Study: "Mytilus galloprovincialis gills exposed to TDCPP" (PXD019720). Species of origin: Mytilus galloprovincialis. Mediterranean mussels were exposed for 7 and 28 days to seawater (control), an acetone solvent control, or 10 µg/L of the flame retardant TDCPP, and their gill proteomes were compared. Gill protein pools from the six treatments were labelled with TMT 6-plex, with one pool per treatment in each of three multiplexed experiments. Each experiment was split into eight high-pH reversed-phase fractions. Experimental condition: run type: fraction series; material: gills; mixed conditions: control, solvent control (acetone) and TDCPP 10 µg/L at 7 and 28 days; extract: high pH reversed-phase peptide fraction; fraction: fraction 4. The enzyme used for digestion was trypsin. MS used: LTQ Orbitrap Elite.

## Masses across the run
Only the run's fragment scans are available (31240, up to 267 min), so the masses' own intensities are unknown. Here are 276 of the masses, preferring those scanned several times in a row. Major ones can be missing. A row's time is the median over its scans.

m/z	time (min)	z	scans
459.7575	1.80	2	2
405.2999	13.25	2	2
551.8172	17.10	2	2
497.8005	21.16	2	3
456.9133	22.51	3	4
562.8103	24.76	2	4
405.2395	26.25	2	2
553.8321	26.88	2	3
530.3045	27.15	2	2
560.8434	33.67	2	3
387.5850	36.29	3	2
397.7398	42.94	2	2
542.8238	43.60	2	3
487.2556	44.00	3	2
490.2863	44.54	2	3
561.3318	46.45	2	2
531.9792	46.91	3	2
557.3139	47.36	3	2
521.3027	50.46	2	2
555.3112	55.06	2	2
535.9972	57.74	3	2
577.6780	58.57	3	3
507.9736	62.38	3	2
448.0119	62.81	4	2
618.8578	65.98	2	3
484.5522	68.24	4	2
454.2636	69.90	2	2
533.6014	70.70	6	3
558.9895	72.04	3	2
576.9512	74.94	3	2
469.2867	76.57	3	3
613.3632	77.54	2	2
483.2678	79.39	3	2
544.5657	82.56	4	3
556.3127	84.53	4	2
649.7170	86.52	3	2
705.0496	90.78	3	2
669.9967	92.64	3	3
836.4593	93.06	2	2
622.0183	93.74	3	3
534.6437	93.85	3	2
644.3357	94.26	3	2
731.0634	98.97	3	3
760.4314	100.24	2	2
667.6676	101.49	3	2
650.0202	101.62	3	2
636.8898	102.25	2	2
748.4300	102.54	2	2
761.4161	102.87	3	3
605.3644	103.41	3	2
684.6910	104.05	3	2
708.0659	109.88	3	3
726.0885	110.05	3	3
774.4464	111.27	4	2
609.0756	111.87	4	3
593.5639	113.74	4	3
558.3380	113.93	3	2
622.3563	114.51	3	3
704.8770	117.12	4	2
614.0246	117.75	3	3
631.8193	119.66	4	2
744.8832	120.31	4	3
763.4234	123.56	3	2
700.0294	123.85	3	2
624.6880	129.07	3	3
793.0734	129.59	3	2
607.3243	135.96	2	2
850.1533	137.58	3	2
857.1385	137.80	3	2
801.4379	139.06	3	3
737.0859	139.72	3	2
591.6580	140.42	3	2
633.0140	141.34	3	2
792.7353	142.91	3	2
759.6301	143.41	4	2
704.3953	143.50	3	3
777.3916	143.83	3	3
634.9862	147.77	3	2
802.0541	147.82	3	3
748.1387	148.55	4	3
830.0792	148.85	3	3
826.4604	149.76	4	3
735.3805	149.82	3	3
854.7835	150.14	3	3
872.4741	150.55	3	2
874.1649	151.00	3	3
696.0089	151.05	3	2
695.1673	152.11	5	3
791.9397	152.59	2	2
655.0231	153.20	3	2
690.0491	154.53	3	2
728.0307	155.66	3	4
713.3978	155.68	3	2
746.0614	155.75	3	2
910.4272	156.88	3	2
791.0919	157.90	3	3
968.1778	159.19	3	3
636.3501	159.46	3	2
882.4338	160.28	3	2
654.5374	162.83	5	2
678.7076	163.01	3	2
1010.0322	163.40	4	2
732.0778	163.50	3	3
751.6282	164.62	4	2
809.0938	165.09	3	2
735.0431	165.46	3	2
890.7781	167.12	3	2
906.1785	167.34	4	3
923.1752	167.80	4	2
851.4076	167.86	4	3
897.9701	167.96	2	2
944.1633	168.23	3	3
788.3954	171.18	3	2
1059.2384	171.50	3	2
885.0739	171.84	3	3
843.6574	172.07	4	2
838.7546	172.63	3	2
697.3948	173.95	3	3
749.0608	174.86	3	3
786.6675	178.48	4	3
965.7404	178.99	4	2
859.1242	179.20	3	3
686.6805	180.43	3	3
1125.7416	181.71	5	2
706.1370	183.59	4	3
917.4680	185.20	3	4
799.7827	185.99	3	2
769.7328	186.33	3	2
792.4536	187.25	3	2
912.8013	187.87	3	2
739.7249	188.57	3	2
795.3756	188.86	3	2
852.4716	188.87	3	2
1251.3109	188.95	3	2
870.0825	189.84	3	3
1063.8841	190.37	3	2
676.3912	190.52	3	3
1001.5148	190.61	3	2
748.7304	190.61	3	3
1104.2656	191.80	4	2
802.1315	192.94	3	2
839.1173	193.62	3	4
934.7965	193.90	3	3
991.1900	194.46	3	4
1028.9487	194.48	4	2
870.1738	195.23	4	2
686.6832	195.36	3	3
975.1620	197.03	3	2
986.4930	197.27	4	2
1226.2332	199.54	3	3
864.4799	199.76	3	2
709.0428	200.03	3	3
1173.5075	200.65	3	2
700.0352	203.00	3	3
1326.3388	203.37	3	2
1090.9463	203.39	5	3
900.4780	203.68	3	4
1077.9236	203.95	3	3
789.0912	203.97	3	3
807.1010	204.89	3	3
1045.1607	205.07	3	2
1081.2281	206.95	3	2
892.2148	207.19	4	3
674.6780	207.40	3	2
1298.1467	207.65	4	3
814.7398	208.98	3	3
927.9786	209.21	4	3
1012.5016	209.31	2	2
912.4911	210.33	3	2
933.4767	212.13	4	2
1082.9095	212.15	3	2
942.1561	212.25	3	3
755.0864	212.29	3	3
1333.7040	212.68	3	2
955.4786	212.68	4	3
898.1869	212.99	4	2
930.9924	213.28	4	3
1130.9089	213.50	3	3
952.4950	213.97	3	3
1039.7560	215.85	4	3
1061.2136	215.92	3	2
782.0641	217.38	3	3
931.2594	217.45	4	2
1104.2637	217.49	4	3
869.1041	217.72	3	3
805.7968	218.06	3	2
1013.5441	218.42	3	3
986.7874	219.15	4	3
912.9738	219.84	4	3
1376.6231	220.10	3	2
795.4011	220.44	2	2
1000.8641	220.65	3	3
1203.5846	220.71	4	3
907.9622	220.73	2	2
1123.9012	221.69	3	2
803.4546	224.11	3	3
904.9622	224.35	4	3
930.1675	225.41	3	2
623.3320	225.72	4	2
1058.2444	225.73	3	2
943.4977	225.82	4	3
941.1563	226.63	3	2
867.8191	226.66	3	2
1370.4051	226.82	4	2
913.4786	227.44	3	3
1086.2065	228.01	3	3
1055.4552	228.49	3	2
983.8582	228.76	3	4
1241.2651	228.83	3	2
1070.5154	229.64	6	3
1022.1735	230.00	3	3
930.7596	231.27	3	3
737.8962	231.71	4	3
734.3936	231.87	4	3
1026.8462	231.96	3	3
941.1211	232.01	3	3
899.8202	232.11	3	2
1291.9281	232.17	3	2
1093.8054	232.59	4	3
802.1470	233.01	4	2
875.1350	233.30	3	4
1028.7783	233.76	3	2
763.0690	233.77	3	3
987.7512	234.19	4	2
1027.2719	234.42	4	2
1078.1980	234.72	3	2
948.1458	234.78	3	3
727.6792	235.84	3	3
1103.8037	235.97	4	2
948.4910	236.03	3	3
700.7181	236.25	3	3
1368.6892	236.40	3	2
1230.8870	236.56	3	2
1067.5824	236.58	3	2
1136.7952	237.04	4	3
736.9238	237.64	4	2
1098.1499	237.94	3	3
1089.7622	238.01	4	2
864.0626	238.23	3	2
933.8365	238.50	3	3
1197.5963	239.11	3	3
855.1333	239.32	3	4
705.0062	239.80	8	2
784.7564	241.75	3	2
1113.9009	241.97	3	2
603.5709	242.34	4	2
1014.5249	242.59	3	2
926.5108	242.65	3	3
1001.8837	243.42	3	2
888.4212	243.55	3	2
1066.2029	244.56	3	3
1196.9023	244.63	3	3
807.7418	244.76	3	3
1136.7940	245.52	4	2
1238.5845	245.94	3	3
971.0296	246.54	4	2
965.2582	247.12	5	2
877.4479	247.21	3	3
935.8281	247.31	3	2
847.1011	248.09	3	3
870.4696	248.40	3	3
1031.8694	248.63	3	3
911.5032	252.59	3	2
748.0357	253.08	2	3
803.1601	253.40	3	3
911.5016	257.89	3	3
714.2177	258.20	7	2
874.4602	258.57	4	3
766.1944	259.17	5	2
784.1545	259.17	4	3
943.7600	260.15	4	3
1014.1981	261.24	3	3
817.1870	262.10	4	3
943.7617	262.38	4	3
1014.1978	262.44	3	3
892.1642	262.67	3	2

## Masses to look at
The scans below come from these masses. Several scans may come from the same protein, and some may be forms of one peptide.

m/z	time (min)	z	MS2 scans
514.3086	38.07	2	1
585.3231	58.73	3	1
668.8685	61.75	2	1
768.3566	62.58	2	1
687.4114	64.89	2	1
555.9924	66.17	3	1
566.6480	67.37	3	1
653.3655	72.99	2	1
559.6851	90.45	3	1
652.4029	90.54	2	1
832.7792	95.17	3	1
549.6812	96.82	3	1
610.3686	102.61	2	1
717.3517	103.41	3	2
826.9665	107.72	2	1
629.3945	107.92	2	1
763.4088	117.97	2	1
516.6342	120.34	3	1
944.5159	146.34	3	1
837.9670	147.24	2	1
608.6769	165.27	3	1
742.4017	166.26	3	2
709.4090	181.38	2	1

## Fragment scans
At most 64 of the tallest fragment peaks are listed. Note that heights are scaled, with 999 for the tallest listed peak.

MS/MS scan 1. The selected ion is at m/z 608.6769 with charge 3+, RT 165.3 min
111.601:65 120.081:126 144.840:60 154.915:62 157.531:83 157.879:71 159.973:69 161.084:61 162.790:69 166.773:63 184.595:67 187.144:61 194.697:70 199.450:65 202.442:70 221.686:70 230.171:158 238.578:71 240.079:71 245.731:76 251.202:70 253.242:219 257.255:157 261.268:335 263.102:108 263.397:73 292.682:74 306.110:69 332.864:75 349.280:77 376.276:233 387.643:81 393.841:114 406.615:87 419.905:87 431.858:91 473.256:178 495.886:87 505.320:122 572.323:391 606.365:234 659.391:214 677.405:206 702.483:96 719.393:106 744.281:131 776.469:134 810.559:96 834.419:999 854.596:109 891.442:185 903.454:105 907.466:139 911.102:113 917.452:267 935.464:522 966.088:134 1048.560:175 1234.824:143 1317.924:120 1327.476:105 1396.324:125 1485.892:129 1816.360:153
Assigned peaks:
834.419  b5
935.464  b6
572.323  b3
917.452  b6-H2O
606.365  y3
376.276  y1
659.391  y4-H2O
677.405  y4
473.256  b2
1048.560  b7
230.171  tag ion
907.466  a6
776.469  y5
120.081  immonium F
505.320  y2
263.102  internal-FD
719.393  b4
Top candidate: (+229.16)-QDVFDTLVATEK(+229.16)
Posterior probability: 99%
Other contenders: nothing close
From: Patched 1 (MGAL_10B005736, A0A8B6DY98)

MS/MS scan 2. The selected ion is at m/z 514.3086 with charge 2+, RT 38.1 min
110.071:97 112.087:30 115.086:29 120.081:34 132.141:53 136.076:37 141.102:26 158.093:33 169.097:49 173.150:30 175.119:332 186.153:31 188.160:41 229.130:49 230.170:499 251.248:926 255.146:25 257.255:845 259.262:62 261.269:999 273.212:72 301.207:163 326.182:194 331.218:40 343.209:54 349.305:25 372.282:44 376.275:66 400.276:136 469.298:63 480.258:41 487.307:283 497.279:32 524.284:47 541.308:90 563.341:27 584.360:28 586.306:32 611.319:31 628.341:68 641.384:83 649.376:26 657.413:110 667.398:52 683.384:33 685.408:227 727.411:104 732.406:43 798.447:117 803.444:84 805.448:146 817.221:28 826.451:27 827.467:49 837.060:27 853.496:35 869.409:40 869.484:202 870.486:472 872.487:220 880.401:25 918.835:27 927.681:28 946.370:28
Assigned peaks:
230.170  tag ion
175.119  y1
487.307  b3
685.408  b5
326.182  y3-NH3
301.207  b1
400.276  b2
657.413  a5
727.411  y7
541.308  y5
273.212  a1
628.341  y6
469.298  b3-H2O
343.209  y3
667.398  b5-H2O
229.130  y2-NH3
524.284  y5-NH3
372.282  a2
853.496  b7
158.093  y1-NH3
611.319  y6-NH3
112.087  immonium R-NH3
584.360  b4
Top candidate: (+229.16)-AVSPTPAR
Posterior probability: 99%
Other contenders: nothing close
From: Cilia- and flagella-associated protein 44 (MGAL_10B009366, A0A8B6HGZ8)

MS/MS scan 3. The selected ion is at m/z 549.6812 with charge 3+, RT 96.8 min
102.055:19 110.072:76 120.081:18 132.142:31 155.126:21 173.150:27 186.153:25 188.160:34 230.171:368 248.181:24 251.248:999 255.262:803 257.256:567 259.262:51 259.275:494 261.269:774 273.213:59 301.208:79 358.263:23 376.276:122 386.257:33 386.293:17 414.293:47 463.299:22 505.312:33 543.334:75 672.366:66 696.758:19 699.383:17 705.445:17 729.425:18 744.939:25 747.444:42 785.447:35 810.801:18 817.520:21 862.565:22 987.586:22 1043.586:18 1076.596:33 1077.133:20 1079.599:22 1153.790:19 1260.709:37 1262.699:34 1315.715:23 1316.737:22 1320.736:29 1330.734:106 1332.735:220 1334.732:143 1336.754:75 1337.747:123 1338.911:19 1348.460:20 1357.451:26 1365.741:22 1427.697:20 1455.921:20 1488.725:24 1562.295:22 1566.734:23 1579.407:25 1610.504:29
Assigned peaks:
230.171  tag ion
376.276  y1
301.208  b1
543.334  b3
672.366  b4
273.213  a1
414.293  b2
785.447  b5
505.312  y2
358.263  y1-H2O
862.565  y3
102.055  immonium E
386.293  a2
Top candidate: (+229.16)-AIEELK(+229.16)EK(+229.16)
Posterior probability: 90%
Other contenders: nothing close
From: Cilia- and flagella-associated protein 44 (MGAL_10B009366, A0A8B6HGZ8)

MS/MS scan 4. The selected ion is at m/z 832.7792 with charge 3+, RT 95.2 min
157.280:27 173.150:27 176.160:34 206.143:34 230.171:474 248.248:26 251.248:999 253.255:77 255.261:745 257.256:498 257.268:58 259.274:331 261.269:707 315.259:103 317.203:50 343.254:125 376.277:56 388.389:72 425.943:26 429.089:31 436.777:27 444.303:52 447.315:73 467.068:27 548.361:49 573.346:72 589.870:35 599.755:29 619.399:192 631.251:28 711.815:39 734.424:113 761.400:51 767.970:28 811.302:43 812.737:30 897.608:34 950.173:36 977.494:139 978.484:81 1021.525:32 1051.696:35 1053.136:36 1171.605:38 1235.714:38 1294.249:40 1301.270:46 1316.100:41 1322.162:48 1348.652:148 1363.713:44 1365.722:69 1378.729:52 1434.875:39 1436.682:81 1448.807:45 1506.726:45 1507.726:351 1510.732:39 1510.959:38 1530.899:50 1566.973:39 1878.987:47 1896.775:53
Assigned peaks:
230.171  tag ion
619.399  y4
343.254  b1
734.424  y5
315.259  a1
447.315  y2
573.346  b3
376.277  y1
444.303  b2
548.361  y3
1448.807  y10
Top candidate: (+229.16)-LTEMGTDAGGK(+229.16)QDDATAK(+229.16)
Posterior probability: 90%
Other contenders: nothing close
From: Cilia- and flagella-associated protein 44 (MGAL_10B009366, A0A8B6HGZ8)

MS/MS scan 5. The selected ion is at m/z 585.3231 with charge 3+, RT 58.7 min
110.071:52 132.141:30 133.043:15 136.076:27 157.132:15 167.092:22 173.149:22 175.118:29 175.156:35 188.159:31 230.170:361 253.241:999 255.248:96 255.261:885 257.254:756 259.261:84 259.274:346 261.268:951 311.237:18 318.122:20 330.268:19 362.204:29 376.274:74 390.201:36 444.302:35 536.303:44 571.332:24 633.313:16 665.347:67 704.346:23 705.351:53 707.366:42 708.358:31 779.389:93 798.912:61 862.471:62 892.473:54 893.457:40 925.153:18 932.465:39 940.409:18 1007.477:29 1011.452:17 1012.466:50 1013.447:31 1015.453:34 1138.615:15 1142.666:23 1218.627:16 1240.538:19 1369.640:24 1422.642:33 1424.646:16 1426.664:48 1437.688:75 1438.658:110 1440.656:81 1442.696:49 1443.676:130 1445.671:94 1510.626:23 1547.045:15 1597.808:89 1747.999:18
Assigned peaks:
230.170  tag ion
779.389  y4
376.274  y1
665.347  y3
892.473  y5
536.303  y2
390.201  b1
362.204  a1
133.043  immonium C(cam)
Top candidate: (+229.16)-C(+57.02)K(+229.16)DINEC(+57.02)K(+229.16)
Posterior probability: 90%
Other contenders: nothing close
From: Fibrillin 1 (MGAL_10B036187, A0A8B6GUZ8)

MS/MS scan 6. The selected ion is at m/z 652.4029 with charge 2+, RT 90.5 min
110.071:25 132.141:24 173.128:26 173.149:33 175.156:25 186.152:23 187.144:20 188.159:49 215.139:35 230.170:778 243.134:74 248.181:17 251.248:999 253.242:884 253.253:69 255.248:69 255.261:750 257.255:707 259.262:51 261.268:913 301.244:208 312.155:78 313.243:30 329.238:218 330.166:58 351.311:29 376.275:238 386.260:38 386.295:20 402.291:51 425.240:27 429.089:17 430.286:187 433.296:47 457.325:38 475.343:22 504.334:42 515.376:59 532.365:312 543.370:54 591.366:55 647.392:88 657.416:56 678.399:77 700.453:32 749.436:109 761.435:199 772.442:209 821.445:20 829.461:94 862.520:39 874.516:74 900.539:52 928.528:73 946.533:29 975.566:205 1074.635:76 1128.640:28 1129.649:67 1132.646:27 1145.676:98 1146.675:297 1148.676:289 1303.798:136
Assigned peaks:
230.170  tag ion
532.365  y3
376.275  y1
329.238  b1
772.442  b5
301.244  a1
975.566  y7
761.435  y5
430.286  b2
1303.798  precursor
829.461  b6
647.392  y4
874.516  y6
928.528  b7
515.376  a3
657.416  b4
543.370  b3
900.539  a7
402.291  a2
475.343  y2
Top candidate: (+229.16)-VTINDGVK(+229.16)
Posterior probability: 99%
Other contenders: nothing close
From: Histidine triad (HIT) family protein (MGAL_10B094417, A0A8B6C7Q3)

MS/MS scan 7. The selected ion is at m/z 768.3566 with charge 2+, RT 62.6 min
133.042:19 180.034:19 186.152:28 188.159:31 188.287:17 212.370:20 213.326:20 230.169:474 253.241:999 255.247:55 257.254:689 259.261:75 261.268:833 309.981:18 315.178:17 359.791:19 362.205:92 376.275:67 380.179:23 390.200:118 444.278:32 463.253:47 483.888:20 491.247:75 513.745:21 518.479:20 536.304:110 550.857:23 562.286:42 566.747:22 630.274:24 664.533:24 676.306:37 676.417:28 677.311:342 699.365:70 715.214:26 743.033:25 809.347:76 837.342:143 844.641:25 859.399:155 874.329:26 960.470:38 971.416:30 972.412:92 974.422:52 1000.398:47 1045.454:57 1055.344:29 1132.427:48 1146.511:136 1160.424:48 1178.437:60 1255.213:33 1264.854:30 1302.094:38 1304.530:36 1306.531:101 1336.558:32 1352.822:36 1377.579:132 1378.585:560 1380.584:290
Assigned peaks:
230.169  tag ion
677.311  b4
859.399  y4
837.342  b5
1146.511  y7
390.200  b1
536.304  y2
972.412  a6
362.205  a1
809.347  a5
491.247  b2
699.365  y3
376.275  y1
1045.454  y6
974.422  y5
1160.424  b7
463.253  a2
1000.398  b6
562.286  b3
133.042  immonium C(cam)
Top candidate: (+229.16)-C(+57.02)TADC(+57.02)YC(+57.02)K(+229.16)
Posterior probability: 99%
Other contenders: nothing close
From: Fibrillin 1 (MGAL_10B036187, A0A8B6GUZ8)

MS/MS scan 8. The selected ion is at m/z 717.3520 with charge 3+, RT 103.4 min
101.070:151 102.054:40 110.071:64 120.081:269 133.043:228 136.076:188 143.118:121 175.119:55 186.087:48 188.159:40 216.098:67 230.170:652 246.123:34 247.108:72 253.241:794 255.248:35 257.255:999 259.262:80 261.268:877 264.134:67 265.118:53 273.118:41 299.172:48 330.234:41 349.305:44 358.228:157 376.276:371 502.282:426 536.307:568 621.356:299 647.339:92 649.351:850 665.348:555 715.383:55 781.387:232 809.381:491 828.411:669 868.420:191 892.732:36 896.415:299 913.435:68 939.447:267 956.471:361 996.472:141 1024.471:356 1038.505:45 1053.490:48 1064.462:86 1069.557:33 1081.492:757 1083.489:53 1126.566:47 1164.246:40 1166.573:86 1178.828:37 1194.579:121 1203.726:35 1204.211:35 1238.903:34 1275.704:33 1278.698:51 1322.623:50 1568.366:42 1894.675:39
Assigned peaks:
649.351  b4
1081.492  b8
828.411  y4
230.170  tag ion
536.307  y2
665.348  y3
809.381  b5
502.282  b3
376.276  y1
956.471  y5
1024.471  b7
621.356  a4
896.415  b6
120.081  immonium F
939.447  y5-NH3
781.387  a5
133.043  immonium C(cam)
868.420  a6
136.076  immonium Y
358.228  b1
101.070  immonium Q
996.472  a7
1194.579  b9
647.339  y3-H2O
1064.462  b8-NH3
216.098  internal-SQ
299.172  internal-QGI
186.087  internal-QG
1126.566  y7
273.118  internal-SQG
330.234  a1
102.054  immonium E
1069.557  y6
Top candidate: (+229.16)-QSGFC(+57.02)SQGIQYEC(+57.02)K(+229.16)
Posterior probability: 99%
Other contenders: nothing close
From: Fibrillin 1 (MGAL_10B036187, A0A8B6GUZ8)

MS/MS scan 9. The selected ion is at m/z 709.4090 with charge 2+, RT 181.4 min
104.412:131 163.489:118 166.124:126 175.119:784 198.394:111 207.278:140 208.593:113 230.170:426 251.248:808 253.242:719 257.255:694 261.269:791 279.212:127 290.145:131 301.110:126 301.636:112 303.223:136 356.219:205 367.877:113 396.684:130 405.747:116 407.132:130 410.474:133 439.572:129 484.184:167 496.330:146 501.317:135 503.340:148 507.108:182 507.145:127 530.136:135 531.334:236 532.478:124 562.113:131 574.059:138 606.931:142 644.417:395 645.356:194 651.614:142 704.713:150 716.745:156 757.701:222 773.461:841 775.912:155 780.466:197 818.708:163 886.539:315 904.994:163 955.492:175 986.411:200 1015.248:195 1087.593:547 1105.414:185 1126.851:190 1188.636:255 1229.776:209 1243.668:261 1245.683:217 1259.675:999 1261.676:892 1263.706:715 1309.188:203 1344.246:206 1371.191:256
Assigned peaks:
773.461  b5
175.119  y1
1087.593  y9
230.170  tag ion
644.417  b4
886.539  b6
531.334  b3
356.219  internal-LLE
645.356  y5
503.340  a3
303.223  a1
290.145  y2
Top candidate: (+229.16)-TSLLELIEDR
Posterior probability: 99%
Other contenders: nothing close
From: Uncharacterized protein (MGAL_10B014108, A0A8B6GID5)

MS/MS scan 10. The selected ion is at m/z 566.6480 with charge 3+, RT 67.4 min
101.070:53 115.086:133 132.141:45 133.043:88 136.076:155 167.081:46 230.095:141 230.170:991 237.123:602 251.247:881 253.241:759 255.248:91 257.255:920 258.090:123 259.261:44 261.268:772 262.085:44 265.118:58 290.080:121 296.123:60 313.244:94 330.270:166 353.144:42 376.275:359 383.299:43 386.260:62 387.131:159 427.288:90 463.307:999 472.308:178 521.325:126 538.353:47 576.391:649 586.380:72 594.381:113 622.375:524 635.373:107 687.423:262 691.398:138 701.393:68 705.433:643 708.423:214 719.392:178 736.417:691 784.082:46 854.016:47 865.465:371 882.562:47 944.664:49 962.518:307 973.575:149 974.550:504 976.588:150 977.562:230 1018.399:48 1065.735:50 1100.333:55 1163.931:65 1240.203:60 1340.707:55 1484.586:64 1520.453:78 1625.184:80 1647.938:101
Assigned peaks:
463.307  y2
230.170  tag ion
736.417  b4
576.391  y3
705.433  y4
237.123  a2
622.375  b3
865.465  y5
376.275  y1
962.518  y6
687.423  y4-H2O
708.423  a4
472.308  internal-K(+229.16)N
719.392  b4-NH3
387.131  internal-PC(+57.02)E
136.076  immonium Y
230.095  internal-PC(+57.02)-CO
521.325  internal-YK(+229.16)
258.090  internal-PC(+57.02)
290.080  internal-C(+57.02)E
594.381  a3
635.373  internal-YK(+229.16)N
133.043  immonium C(cam)
265.118  b2
262.085  internal-C(+57.02)E-CO
Top candidate: TYK(+229.16)NPC(+57.02)ELSK(+229.16)
Posterior probability: 99%
Other contenders: nothing close
From: Fibrillin 1 (MGAL_10B036187, A0A8B6GUZ8)

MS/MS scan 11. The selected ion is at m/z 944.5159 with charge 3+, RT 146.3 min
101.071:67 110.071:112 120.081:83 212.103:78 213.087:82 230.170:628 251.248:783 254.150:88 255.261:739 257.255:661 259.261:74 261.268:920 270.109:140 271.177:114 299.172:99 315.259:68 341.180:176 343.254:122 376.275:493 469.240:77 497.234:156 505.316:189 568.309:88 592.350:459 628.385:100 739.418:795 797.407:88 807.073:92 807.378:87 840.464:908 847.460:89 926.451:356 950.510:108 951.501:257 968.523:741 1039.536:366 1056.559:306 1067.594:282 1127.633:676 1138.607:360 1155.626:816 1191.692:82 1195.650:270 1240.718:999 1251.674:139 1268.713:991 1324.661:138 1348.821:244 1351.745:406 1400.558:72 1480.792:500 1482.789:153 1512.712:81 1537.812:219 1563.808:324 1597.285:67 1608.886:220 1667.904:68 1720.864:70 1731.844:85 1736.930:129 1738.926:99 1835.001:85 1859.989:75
Assigned peaks:
1240.718  a9
1268.713  b9
840.464  y5
1155.626  b8
739.418  y4
968.523  y6
1127.633  a8
230.170  tag ion
1480.792  b11
376.275  y1
592.350  y3
1351.745  y11
1039.536  b7-NH3
1138.607  b8-NH3
926.451  b6-NH3
1563.808  y13
1056.559  b7
1067.594  y7
1195.650  y9
951.501  y6-NH3
1537.812  b12
505.316  y2
497.234  internal-PDGVGA
270.109  internal-PDG
1251.674  b9-NH3
950.510  y6-H2O
299.172  internal-AVQ
847.460  b14^2+
797.407  b5-NH3
120.081  immonium F
213.087  internal-PD
101.071  immonium Q
Top candidate: (+229.16)-GNQREELVIPDGVGAVQTFSEK(+229.16)
Posterior probability: 99%
Other contenders: nothing close
From: Protein quaking (MGAL_10B065331, A0A8B6ERZ5)

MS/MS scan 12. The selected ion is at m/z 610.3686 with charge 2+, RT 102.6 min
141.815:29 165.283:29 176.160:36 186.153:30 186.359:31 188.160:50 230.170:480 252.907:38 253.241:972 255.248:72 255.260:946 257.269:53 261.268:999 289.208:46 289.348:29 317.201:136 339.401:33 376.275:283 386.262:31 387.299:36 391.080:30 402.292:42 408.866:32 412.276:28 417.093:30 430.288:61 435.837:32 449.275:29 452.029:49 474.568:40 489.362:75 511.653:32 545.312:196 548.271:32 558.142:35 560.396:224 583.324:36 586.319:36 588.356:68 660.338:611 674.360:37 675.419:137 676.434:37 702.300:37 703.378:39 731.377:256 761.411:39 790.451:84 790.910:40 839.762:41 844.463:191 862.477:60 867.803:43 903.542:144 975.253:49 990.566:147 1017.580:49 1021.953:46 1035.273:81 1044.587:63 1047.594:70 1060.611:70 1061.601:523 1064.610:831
Assigned peaks:
660.338  b4
230.170  tag ion
376.275  y1
731.377  b5
560.396  y3
545.312  b3
844.463  b6
903.542  y6
675.419  y4
317.201  b1
790.451  y5
489.362  y2
430.288  b2
289.208  a1
402.292  a2
703.378  a5
412.276  b2-H2O
Top candidate: (+229.16)-SIDDALK(+229.16)
Posterior probability: 99%
Other contenders: nothing close
From: Mutator-like transposase domain-containing protein (MGAL_10B016547, A0A8B6EPZ5)

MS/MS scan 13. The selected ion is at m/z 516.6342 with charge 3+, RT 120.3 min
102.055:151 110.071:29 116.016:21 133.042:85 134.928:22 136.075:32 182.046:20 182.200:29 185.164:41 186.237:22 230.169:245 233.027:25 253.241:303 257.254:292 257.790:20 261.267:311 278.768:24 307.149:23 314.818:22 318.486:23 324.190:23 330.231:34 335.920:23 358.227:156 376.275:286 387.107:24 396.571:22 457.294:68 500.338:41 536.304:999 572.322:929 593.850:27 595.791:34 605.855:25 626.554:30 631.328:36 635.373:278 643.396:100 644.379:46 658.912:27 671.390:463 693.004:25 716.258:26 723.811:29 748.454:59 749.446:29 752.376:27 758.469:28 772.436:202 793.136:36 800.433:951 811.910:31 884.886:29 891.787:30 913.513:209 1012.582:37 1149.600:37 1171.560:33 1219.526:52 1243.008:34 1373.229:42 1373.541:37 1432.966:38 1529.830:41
Assigned peaks:
536.304  y2
800.433  b5
572.322  b3
671.390  b4
376.275  y1
635.373  y3
230.169  tag ion
913.513  b6
772.436  a5
358.227  b1
102.055  immonium E
643.396  a4
133.042  immonium C(cam)
457.294  b2
748.454  y4
1012.582  b7
330.231  a1
Top candidate: (+229.16)-QVDVELVC(+57.02)K(+229.16)
Posterior probability: 99%
Other contenders: nothing close
From: Fibrillin 1 (MGAL_10B036187, A0A8B6GUZ8)

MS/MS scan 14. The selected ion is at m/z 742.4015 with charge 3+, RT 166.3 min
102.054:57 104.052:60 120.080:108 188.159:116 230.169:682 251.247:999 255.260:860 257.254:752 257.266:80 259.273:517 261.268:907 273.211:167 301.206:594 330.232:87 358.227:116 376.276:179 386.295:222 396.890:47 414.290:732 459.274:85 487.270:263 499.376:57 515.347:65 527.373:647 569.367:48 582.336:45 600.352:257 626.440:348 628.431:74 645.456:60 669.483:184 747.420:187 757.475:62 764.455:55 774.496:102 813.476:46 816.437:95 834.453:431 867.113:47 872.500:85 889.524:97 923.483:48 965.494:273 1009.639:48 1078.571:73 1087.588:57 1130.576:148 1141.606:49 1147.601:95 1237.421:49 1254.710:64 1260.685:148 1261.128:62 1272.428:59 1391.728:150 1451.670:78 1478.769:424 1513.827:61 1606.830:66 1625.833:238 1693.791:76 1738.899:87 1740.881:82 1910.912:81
Assigned peaks:
230.169  tag ion
834.453  b5
1478.769  y10
965.494  b6
487.270  b2
600.352  b3
1625.833  y11
747.420  b4
376.276  y1
1391.728  y9
1260.685  y8
1130.576  y7-NH3
358.227  b1
120.080  immonium F
774.496  y4
889.524  y5
816.437  b5-H2O
1147.601  y7
1738.899  y12
330.232  a1
872.500  y5-NH3
459.274  a2
1451.670  b10
1693.791  b12
628.431  y3-NH3
1078.571  b7
515.347  y2-NH3
757.475  y4-NH3
104.052  immonium M
645.456  y3
102.054  immonium E
582.336  b3-H2O
Top candidate: (+229.16)-QELFSMLEEDELRK(+229.16)
Posterior probability: 99%
Other contenders: nothing close
From: ADP-ribosylation factor-like protein 1 (MGAL_10B028181, A0A8B6F0T5)

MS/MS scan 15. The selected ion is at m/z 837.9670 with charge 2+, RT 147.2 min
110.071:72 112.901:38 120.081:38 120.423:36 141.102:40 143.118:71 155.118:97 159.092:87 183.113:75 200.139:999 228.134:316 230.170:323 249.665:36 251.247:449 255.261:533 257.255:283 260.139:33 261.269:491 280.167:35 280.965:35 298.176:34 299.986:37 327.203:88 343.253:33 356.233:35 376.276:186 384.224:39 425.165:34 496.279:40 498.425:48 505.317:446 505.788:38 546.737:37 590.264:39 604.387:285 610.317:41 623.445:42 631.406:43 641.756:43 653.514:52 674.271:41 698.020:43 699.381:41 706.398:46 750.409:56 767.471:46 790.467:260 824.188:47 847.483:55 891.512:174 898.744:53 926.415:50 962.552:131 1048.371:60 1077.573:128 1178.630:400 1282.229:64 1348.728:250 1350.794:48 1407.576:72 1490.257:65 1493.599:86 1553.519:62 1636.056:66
Assigned peaks:
200.139  a2
505.317  y2
1178.630  y8
230.170  tag ion
228.134  b2
604.387  y3
790.467  y4
1348.728  y10
376.276  y1
891.512  y5
962.552  y6
1077.573  y7
327.203  b3
159.092  immonium W
384.224  b4
Top candidate: NIVGLTDATWVEK(+229.16)
Posterior probability: 99%
Other contenders: nothing close
From: Fibrillin 1 (MGAL_10B036187, A0A8B6GUZ8)

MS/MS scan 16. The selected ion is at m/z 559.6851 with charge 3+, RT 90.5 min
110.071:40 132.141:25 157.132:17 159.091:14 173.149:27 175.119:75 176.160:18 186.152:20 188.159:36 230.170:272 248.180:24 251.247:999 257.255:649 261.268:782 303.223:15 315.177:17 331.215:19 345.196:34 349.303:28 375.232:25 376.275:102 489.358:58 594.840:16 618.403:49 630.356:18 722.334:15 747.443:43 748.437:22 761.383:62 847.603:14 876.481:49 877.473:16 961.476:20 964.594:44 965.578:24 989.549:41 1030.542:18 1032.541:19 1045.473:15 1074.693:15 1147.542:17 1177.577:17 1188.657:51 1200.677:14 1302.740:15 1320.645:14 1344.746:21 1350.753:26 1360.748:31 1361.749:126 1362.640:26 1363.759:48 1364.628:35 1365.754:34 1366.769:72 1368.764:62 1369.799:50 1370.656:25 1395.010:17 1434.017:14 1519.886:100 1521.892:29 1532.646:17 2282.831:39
Assigned peaks:
230.170  tag ion
376.275  y1
489.358  y2
876.481  y5
618.403  y3
747.443  y4
331.215  b1
594.840  b6^2+
303.223  a1
Top candidate: (+229.16)-TK(+229.16)IEEELK(+229.16)
Posterior probability: 90%
Other contenders: nothing close
From: 14-3-3 protein epsilon (MGAL_10B038779, A0A8B6GKK5)

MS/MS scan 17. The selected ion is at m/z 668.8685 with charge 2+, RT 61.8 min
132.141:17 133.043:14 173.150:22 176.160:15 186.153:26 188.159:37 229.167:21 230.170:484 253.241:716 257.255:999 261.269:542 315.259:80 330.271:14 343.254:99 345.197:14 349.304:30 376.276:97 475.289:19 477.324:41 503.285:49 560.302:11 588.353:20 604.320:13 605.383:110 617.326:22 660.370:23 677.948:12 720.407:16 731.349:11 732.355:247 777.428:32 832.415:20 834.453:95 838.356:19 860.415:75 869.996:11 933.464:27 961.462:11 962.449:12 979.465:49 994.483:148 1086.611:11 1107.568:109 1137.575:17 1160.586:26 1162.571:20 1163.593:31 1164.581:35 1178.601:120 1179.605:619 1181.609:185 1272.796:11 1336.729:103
Assigned peaks:
230.170  tag ion
732.355  b5
994.483  y7
605.383  y3
1336.729  precursor
343.254  b1
376.276  y1
834.453  y6
315.259  a1
860.415  b6
503.285  b2
477.324  y2
777.428  y5
933.464  a7
617.326  b4
832.415  a6
588.353  y3-NH3
475.289  a2
720.407  y4
133.043  immonium C(cam)
961.462  b7
560.302  b3
Top candidate: (+229.16)-LC(+57.02)GGDQTK(+229.16)
Posterior probability: 99%
Other contenders: nothing close
From: Fibrillin 1 (MGAL_10B036187, A0A8B6GUZ8)

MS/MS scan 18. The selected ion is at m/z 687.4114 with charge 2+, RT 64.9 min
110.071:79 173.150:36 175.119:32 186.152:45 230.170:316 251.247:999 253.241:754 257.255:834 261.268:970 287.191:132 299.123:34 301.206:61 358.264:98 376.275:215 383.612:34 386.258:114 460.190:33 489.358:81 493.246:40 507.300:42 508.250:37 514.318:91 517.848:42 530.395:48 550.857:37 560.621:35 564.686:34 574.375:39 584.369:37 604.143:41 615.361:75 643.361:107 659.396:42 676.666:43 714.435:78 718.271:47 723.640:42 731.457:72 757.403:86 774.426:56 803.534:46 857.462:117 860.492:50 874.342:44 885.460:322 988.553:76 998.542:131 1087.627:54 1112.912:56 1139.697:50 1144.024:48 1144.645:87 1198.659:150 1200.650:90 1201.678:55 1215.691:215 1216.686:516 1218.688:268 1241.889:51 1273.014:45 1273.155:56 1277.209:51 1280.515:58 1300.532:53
Assigned peaks:
885.460  b6
230.170  tag ion
376.275  y1
287.191  b1
998.542  b7
857.462  a6
386.258  b2
643.361  b4
358.264  a2
514.318  b3
757.403  b5
489.358  y2
714.435  y4-NH3
988.553  y6
615.361  a4
731.457  y4
1087.627  y7
860.492  y5
Top candidate: (+229.16)-GVQENQIK(+229.16)
Posterior probability: 99%
Other contenders: nothing close
From: ATP-binding cassette, subfamily A (ABC1), member 3 (MGAL_10B056022, A0A8B6BL19)

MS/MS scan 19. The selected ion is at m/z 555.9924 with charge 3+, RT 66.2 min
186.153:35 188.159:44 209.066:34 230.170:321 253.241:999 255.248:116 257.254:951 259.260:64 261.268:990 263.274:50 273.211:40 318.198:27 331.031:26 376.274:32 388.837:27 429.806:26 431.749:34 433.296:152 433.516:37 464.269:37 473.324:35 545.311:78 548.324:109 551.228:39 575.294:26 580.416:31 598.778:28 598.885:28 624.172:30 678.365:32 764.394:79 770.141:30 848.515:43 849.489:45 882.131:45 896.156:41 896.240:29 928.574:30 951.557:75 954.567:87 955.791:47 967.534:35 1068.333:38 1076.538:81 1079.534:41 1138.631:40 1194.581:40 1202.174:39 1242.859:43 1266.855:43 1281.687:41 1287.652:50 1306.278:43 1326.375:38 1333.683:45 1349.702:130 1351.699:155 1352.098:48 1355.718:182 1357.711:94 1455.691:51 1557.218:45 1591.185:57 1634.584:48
Assigned peaks:
230.170  tag ion
433.296  y2
548.324  y3
764.394  y5
545.311  b3
376.274  y1
Top candidate: (+229.16)-SLDK(+229.16)TDDGK(+229.16)
Posterior probability: 90%
Other contenders: nothing close
From: Patched 1 (MGAL_10B005736, A0A8B6DY98)

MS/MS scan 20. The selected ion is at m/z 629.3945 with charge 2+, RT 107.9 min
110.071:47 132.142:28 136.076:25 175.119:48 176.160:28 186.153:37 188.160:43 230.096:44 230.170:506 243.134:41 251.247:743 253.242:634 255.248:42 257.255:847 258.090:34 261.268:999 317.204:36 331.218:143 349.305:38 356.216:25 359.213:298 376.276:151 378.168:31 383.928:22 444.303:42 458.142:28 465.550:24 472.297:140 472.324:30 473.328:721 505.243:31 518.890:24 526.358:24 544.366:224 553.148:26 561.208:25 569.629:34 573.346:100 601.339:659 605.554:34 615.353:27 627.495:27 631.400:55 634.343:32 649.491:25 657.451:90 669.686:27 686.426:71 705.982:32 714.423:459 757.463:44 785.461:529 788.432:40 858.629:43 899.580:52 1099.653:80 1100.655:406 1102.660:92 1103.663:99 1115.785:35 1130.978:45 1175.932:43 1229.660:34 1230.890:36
Assigned peaks:
473.328  y2
601.339  b3
785.461  b5
230.170  tag ion
714.423  b4
359.213  b1
544.366  y3
376.276  y1
331.218  a1
472.297  b2
573.346  a3
657.451  y4
686.426  a4
899.580  y6
757.463  a5
444.303  a2
356.216  internal-LEL
526.358  y3-H2O
Top candidate: (+229.16)-ELELAPK(+229.16)
Posterior probability: 99%
Other contenders: nothing close
From: Glycine--tRNA ligase (MGAL_10B063688, A0A8B6D126)

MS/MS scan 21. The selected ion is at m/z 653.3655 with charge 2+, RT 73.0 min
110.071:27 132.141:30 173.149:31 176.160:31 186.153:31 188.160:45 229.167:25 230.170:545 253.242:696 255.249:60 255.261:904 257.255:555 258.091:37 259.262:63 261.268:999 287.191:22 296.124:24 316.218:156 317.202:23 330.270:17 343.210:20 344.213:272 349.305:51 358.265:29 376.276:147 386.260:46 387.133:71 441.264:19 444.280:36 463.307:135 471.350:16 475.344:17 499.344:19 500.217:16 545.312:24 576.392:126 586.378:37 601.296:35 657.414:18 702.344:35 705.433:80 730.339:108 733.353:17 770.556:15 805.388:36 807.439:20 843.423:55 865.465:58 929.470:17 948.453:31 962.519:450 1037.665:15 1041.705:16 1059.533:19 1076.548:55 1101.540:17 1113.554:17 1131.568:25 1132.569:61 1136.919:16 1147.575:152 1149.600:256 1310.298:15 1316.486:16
Against scan 10, the neutral mass is about 392.21 Da lighter. Shared peaks include that scan's y1, y2, y3, y4, y5 and y6. Shifted by that mass: scan 10's b4 to 344.213 (b1 here).
Assigned peaks:
230.170  tag ion
962.519  y6
344.213  b1
316.218  a1
376.276  y1
463.307  y2
576.392  y3
730.339  b4
705.433  y4
387.133  internal-PC(+57.02)E
865.465  y5
843.423  b5
702.344  a4
601.296  b3
358.265  y1-H2O
441.264  b2
500.217  internal-PC(+57.02)EL
Top candidate: (+229.16)-NPC(+57.02)ELSK(+229.16)
Posterior probability: 99%
Other contenders: nothing close
From: Fibrillin 1 (MGAL_10B036187, A0A8B6GUZ8)

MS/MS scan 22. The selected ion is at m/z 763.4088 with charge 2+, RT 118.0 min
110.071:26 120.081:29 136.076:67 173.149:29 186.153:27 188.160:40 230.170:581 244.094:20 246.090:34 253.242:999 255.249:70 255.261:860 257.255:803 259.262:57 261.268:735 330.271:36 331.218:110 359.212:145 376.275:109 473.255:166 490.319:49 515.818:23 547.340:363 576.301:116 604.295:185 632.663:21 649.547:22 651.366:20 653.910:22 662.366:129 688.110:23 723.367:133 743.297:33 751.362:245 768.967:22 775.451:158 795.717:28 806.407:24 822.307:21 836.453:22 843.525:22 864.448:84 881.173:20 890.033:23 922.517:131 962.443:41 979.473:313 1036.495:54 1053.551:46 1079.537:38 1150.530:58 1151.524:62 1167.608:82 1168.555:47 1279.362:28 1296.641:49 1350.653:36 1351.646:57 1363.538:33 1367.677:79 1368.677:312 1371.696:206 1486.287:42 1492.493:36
Assigned peaks:
230.170  tag ion
547.340  y3
979.473  b6
751.362  b4
604.295  b3
473.255  b2
775.451  y5
359.212  b1
723.367  a4
922.517  y6
662.366  y4
576.301  a3
331.218  a1
376.275  y1
864.448  b5
1167.608  y8
1151.524  b8 iso1
1150.530  b8
1036.495  b7
490.319  y2
1053.551  y7
962.443  b6-NH3
120.081  immonium F
836.453  a5
Top candidate: (+229.16)-ENMFLDGNK(+229.16)
Posterior probability: 99%
Other contenders: nothing close
From: Fibrillin 1 (MGAL_10B036187, A0A8B6GUZ8)

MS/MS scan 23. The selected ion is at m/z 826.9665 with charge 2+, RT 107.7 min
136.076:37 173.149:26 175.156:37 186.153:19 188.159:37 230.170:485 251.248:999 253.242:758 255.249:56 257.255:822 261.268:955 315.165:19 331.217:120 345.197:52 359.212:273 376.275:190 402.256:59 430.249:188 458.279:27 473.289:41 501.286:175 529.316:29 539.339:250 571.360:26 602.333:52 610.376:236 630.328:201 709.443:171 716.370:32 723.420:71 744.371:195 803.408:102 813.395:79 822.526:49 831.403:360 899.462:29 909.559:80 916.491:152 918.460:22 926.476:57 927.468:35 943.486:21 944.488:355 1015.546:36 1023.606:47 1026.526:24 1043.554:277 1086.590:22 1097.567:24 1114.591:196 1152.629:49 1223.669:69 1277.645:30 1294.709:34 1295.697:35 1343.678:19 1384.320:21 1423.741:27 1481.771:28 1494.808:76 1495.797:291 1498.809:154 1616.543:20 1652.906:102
Assigned peaks:
230.170  tag ion
831.403  b6
944.488  b7
1043.554  b8
359.212  b1
539.339  y2
610.376  y3
630.328  b4
1114.591  b9
744.371  b5
376.275  y1
430.249  b2
501.286  b3
709.443  y4
916.491  a7
331.217  a1
803.408  a6
909.559  y6
813.395  b6-H2O
402.256  a2
926.476  b7-H2O
602.333  a4
822.526  y5
1023.606  y7
473.289  a3
136.076  immonium Y
927.468  b7-NH3
1294.709  y10
1277.645  b10
1026.526  b8-NH3
1097.567  b9-NH3
1086.590  a9
315.165  internal-NSL
Top candidate: (+229.16)-EAAENSLVAYK(+229.16)
Posterior probability: 99%
Other contenders: nothing close
From: 14-3-3 protein epsilon (MGAL_10B038779, A0A8B6GKK5)

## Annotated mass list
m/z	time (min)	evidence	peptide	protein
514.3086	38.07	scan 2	(+229.16)-AVSPTPAR	Cilia- and flagella-associated protein 44 (A0A8B6HGZ8)
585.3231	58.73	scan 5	(+229.16)-C(+57.02)K(+229.16)DINEC(+57.02)K(+229.16)	Fibrillin 1 (A0A8B6GUZ8)
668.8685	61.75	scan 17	(+229.16)-LC(+57.02)GGDQTK(+229.16)	Fibrillin 1 (A0A8B6GUZ8)
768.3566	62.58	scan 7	(+229.16)-C(+57.02)TADC(+57.02)YC(+57.02)K(+229.16)	Fibrillin 1 (A0A8B6GUZ8)
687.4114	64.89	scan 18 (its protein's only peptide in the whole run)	(+229.16)-GVQENQIK(+229.16)	ATP-binding cassette, subfamily A (ABC1), member 3 (A0A8B6BL19) (rests on one peptide)
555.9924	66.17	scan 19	(+229.16)-SLDK(+229.16)TDDGK(+229.16)	Patched 1 (A0A8B6DY98)
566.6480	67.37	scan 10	TYK(+229.16)NPC(+57.02)ELSK(+229.16)	Fibrillin 1 (A0A8B6GUZ8)
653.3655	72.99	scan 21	(+229.16)-NPC(+57.02)ELSK(+229.16)	Fibrillin 1 (A0A8B6GUZ8)
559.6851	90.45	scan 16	(+229.16)-TK(+229.16)IEEELK(+229.16)	14-3-3 protein epsilon (A0A8B6GKK5)
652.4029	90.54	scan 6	(+229.16)-VTINDGVK(+229.16)	Histidine triad (HIT) family protein (A0A8B6C7Q3)
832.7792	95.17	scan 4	(+229.16)-LTEMGTDAGGK(+229.16)QDDATAK(+229.16)	Cilia- and flagella-associated protein 44 (A0A8B6HGZ8)
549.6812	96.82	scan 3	(+229.16)-AIEELK(+229.16)EK(+229.16)	Cilia- and flagella-associated protein 44 (A0A8B6HGZ8)
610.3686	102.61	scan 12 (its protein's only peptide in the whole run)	(+229.16)-SIDDALK(+229.16)	Mutator-like transposase domain-containing protein (A0A8B6EPZ5) (rests on one peptide)
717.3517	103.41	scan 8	(+229.16)-QSGFC(+57.02)SQGIQYEC(+57.02)K(+229.16)	Fibrillin 1 (A0A8B6GUZ8)
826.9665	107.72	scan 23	(+229.16)-EAAENSLVAYK(+229.16)	14-3-3 protein epsilon (A0A8B6GKK5)
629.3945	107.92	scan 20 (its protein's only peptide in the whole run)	(+229.16)-ELELAPK(+229.16)	Glycine--tRNA ligase (A0A8B6D126) (rests on one peptide)
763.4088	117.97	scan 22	(+229.16)-ENMFLDGNK(+229.16)	Fibrillin 1 (A0A8B6GUZ8)
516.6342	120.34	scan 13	(+229.16)-QVDVELVC(+57.02)K(+229.16)	Fibrillin 1 (A0A8B6GUZ8)
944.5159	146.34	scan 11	(+229.16)-GNQREELVIPDGVGAVQTFSEK(+229.16)	Protein quaking (A0A8B6ERZ5)
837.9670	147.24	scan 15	NIVGLTDATWVEK(+229.16)	Fibrillin 1 (A0A8B6GUZ8)
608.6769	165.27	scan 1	(+229.16)-QDVFDTLVATEK(+229.16)	Patched 1 (A0A8B6DY98)
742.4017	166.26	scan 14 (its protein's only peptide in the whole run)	(+229.16)-QELFSMLEEDELRK(+229.16)	ADP-ribosylation factor-like protein 1 (A0A8B6F0T5) (rests on one peptide)
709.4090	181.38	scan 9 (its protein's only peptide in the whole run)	(+229.16)-TSLLELIEDR	Uncharacterized protein (A0A8B6GID5) (rests on one peptide)

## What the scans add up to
- Scans 1 and 19: 2 peptides of Patched 1 (MGAL_10B005736, A0A8B6DY98). These scans cover residues 1076-1087 and 1165-1173 of its 1638 residues.
- Scans 2, 3 and 4: 3 peptides of Cilia- and flagella-associated protein 44 (MGAL_10B009366, A0A8B6HGZ8). These scans cover residues 1001-1018, 1221-1228 and 1624-1631 of its 1758 residues.
- Scans 5, 7, 8, 10, 13, 15, 17, 21 and 22: 9 peptides of Fibrillin 1 (MGAL_10B036187, A0A8B6GUZ8). These scans cover residues 36-49, 287-294, 547-559, 817-833, 988-995, 1261-1270 and 1338-1346 of its 1369 residues.
- Scans 16 and 23: 2 peptides of 14-3-3 protein epsilon (MGAL_10B038779, A0A8B6GKK5). These scans cover residues 241-248 and 297-307 of its 410 residues.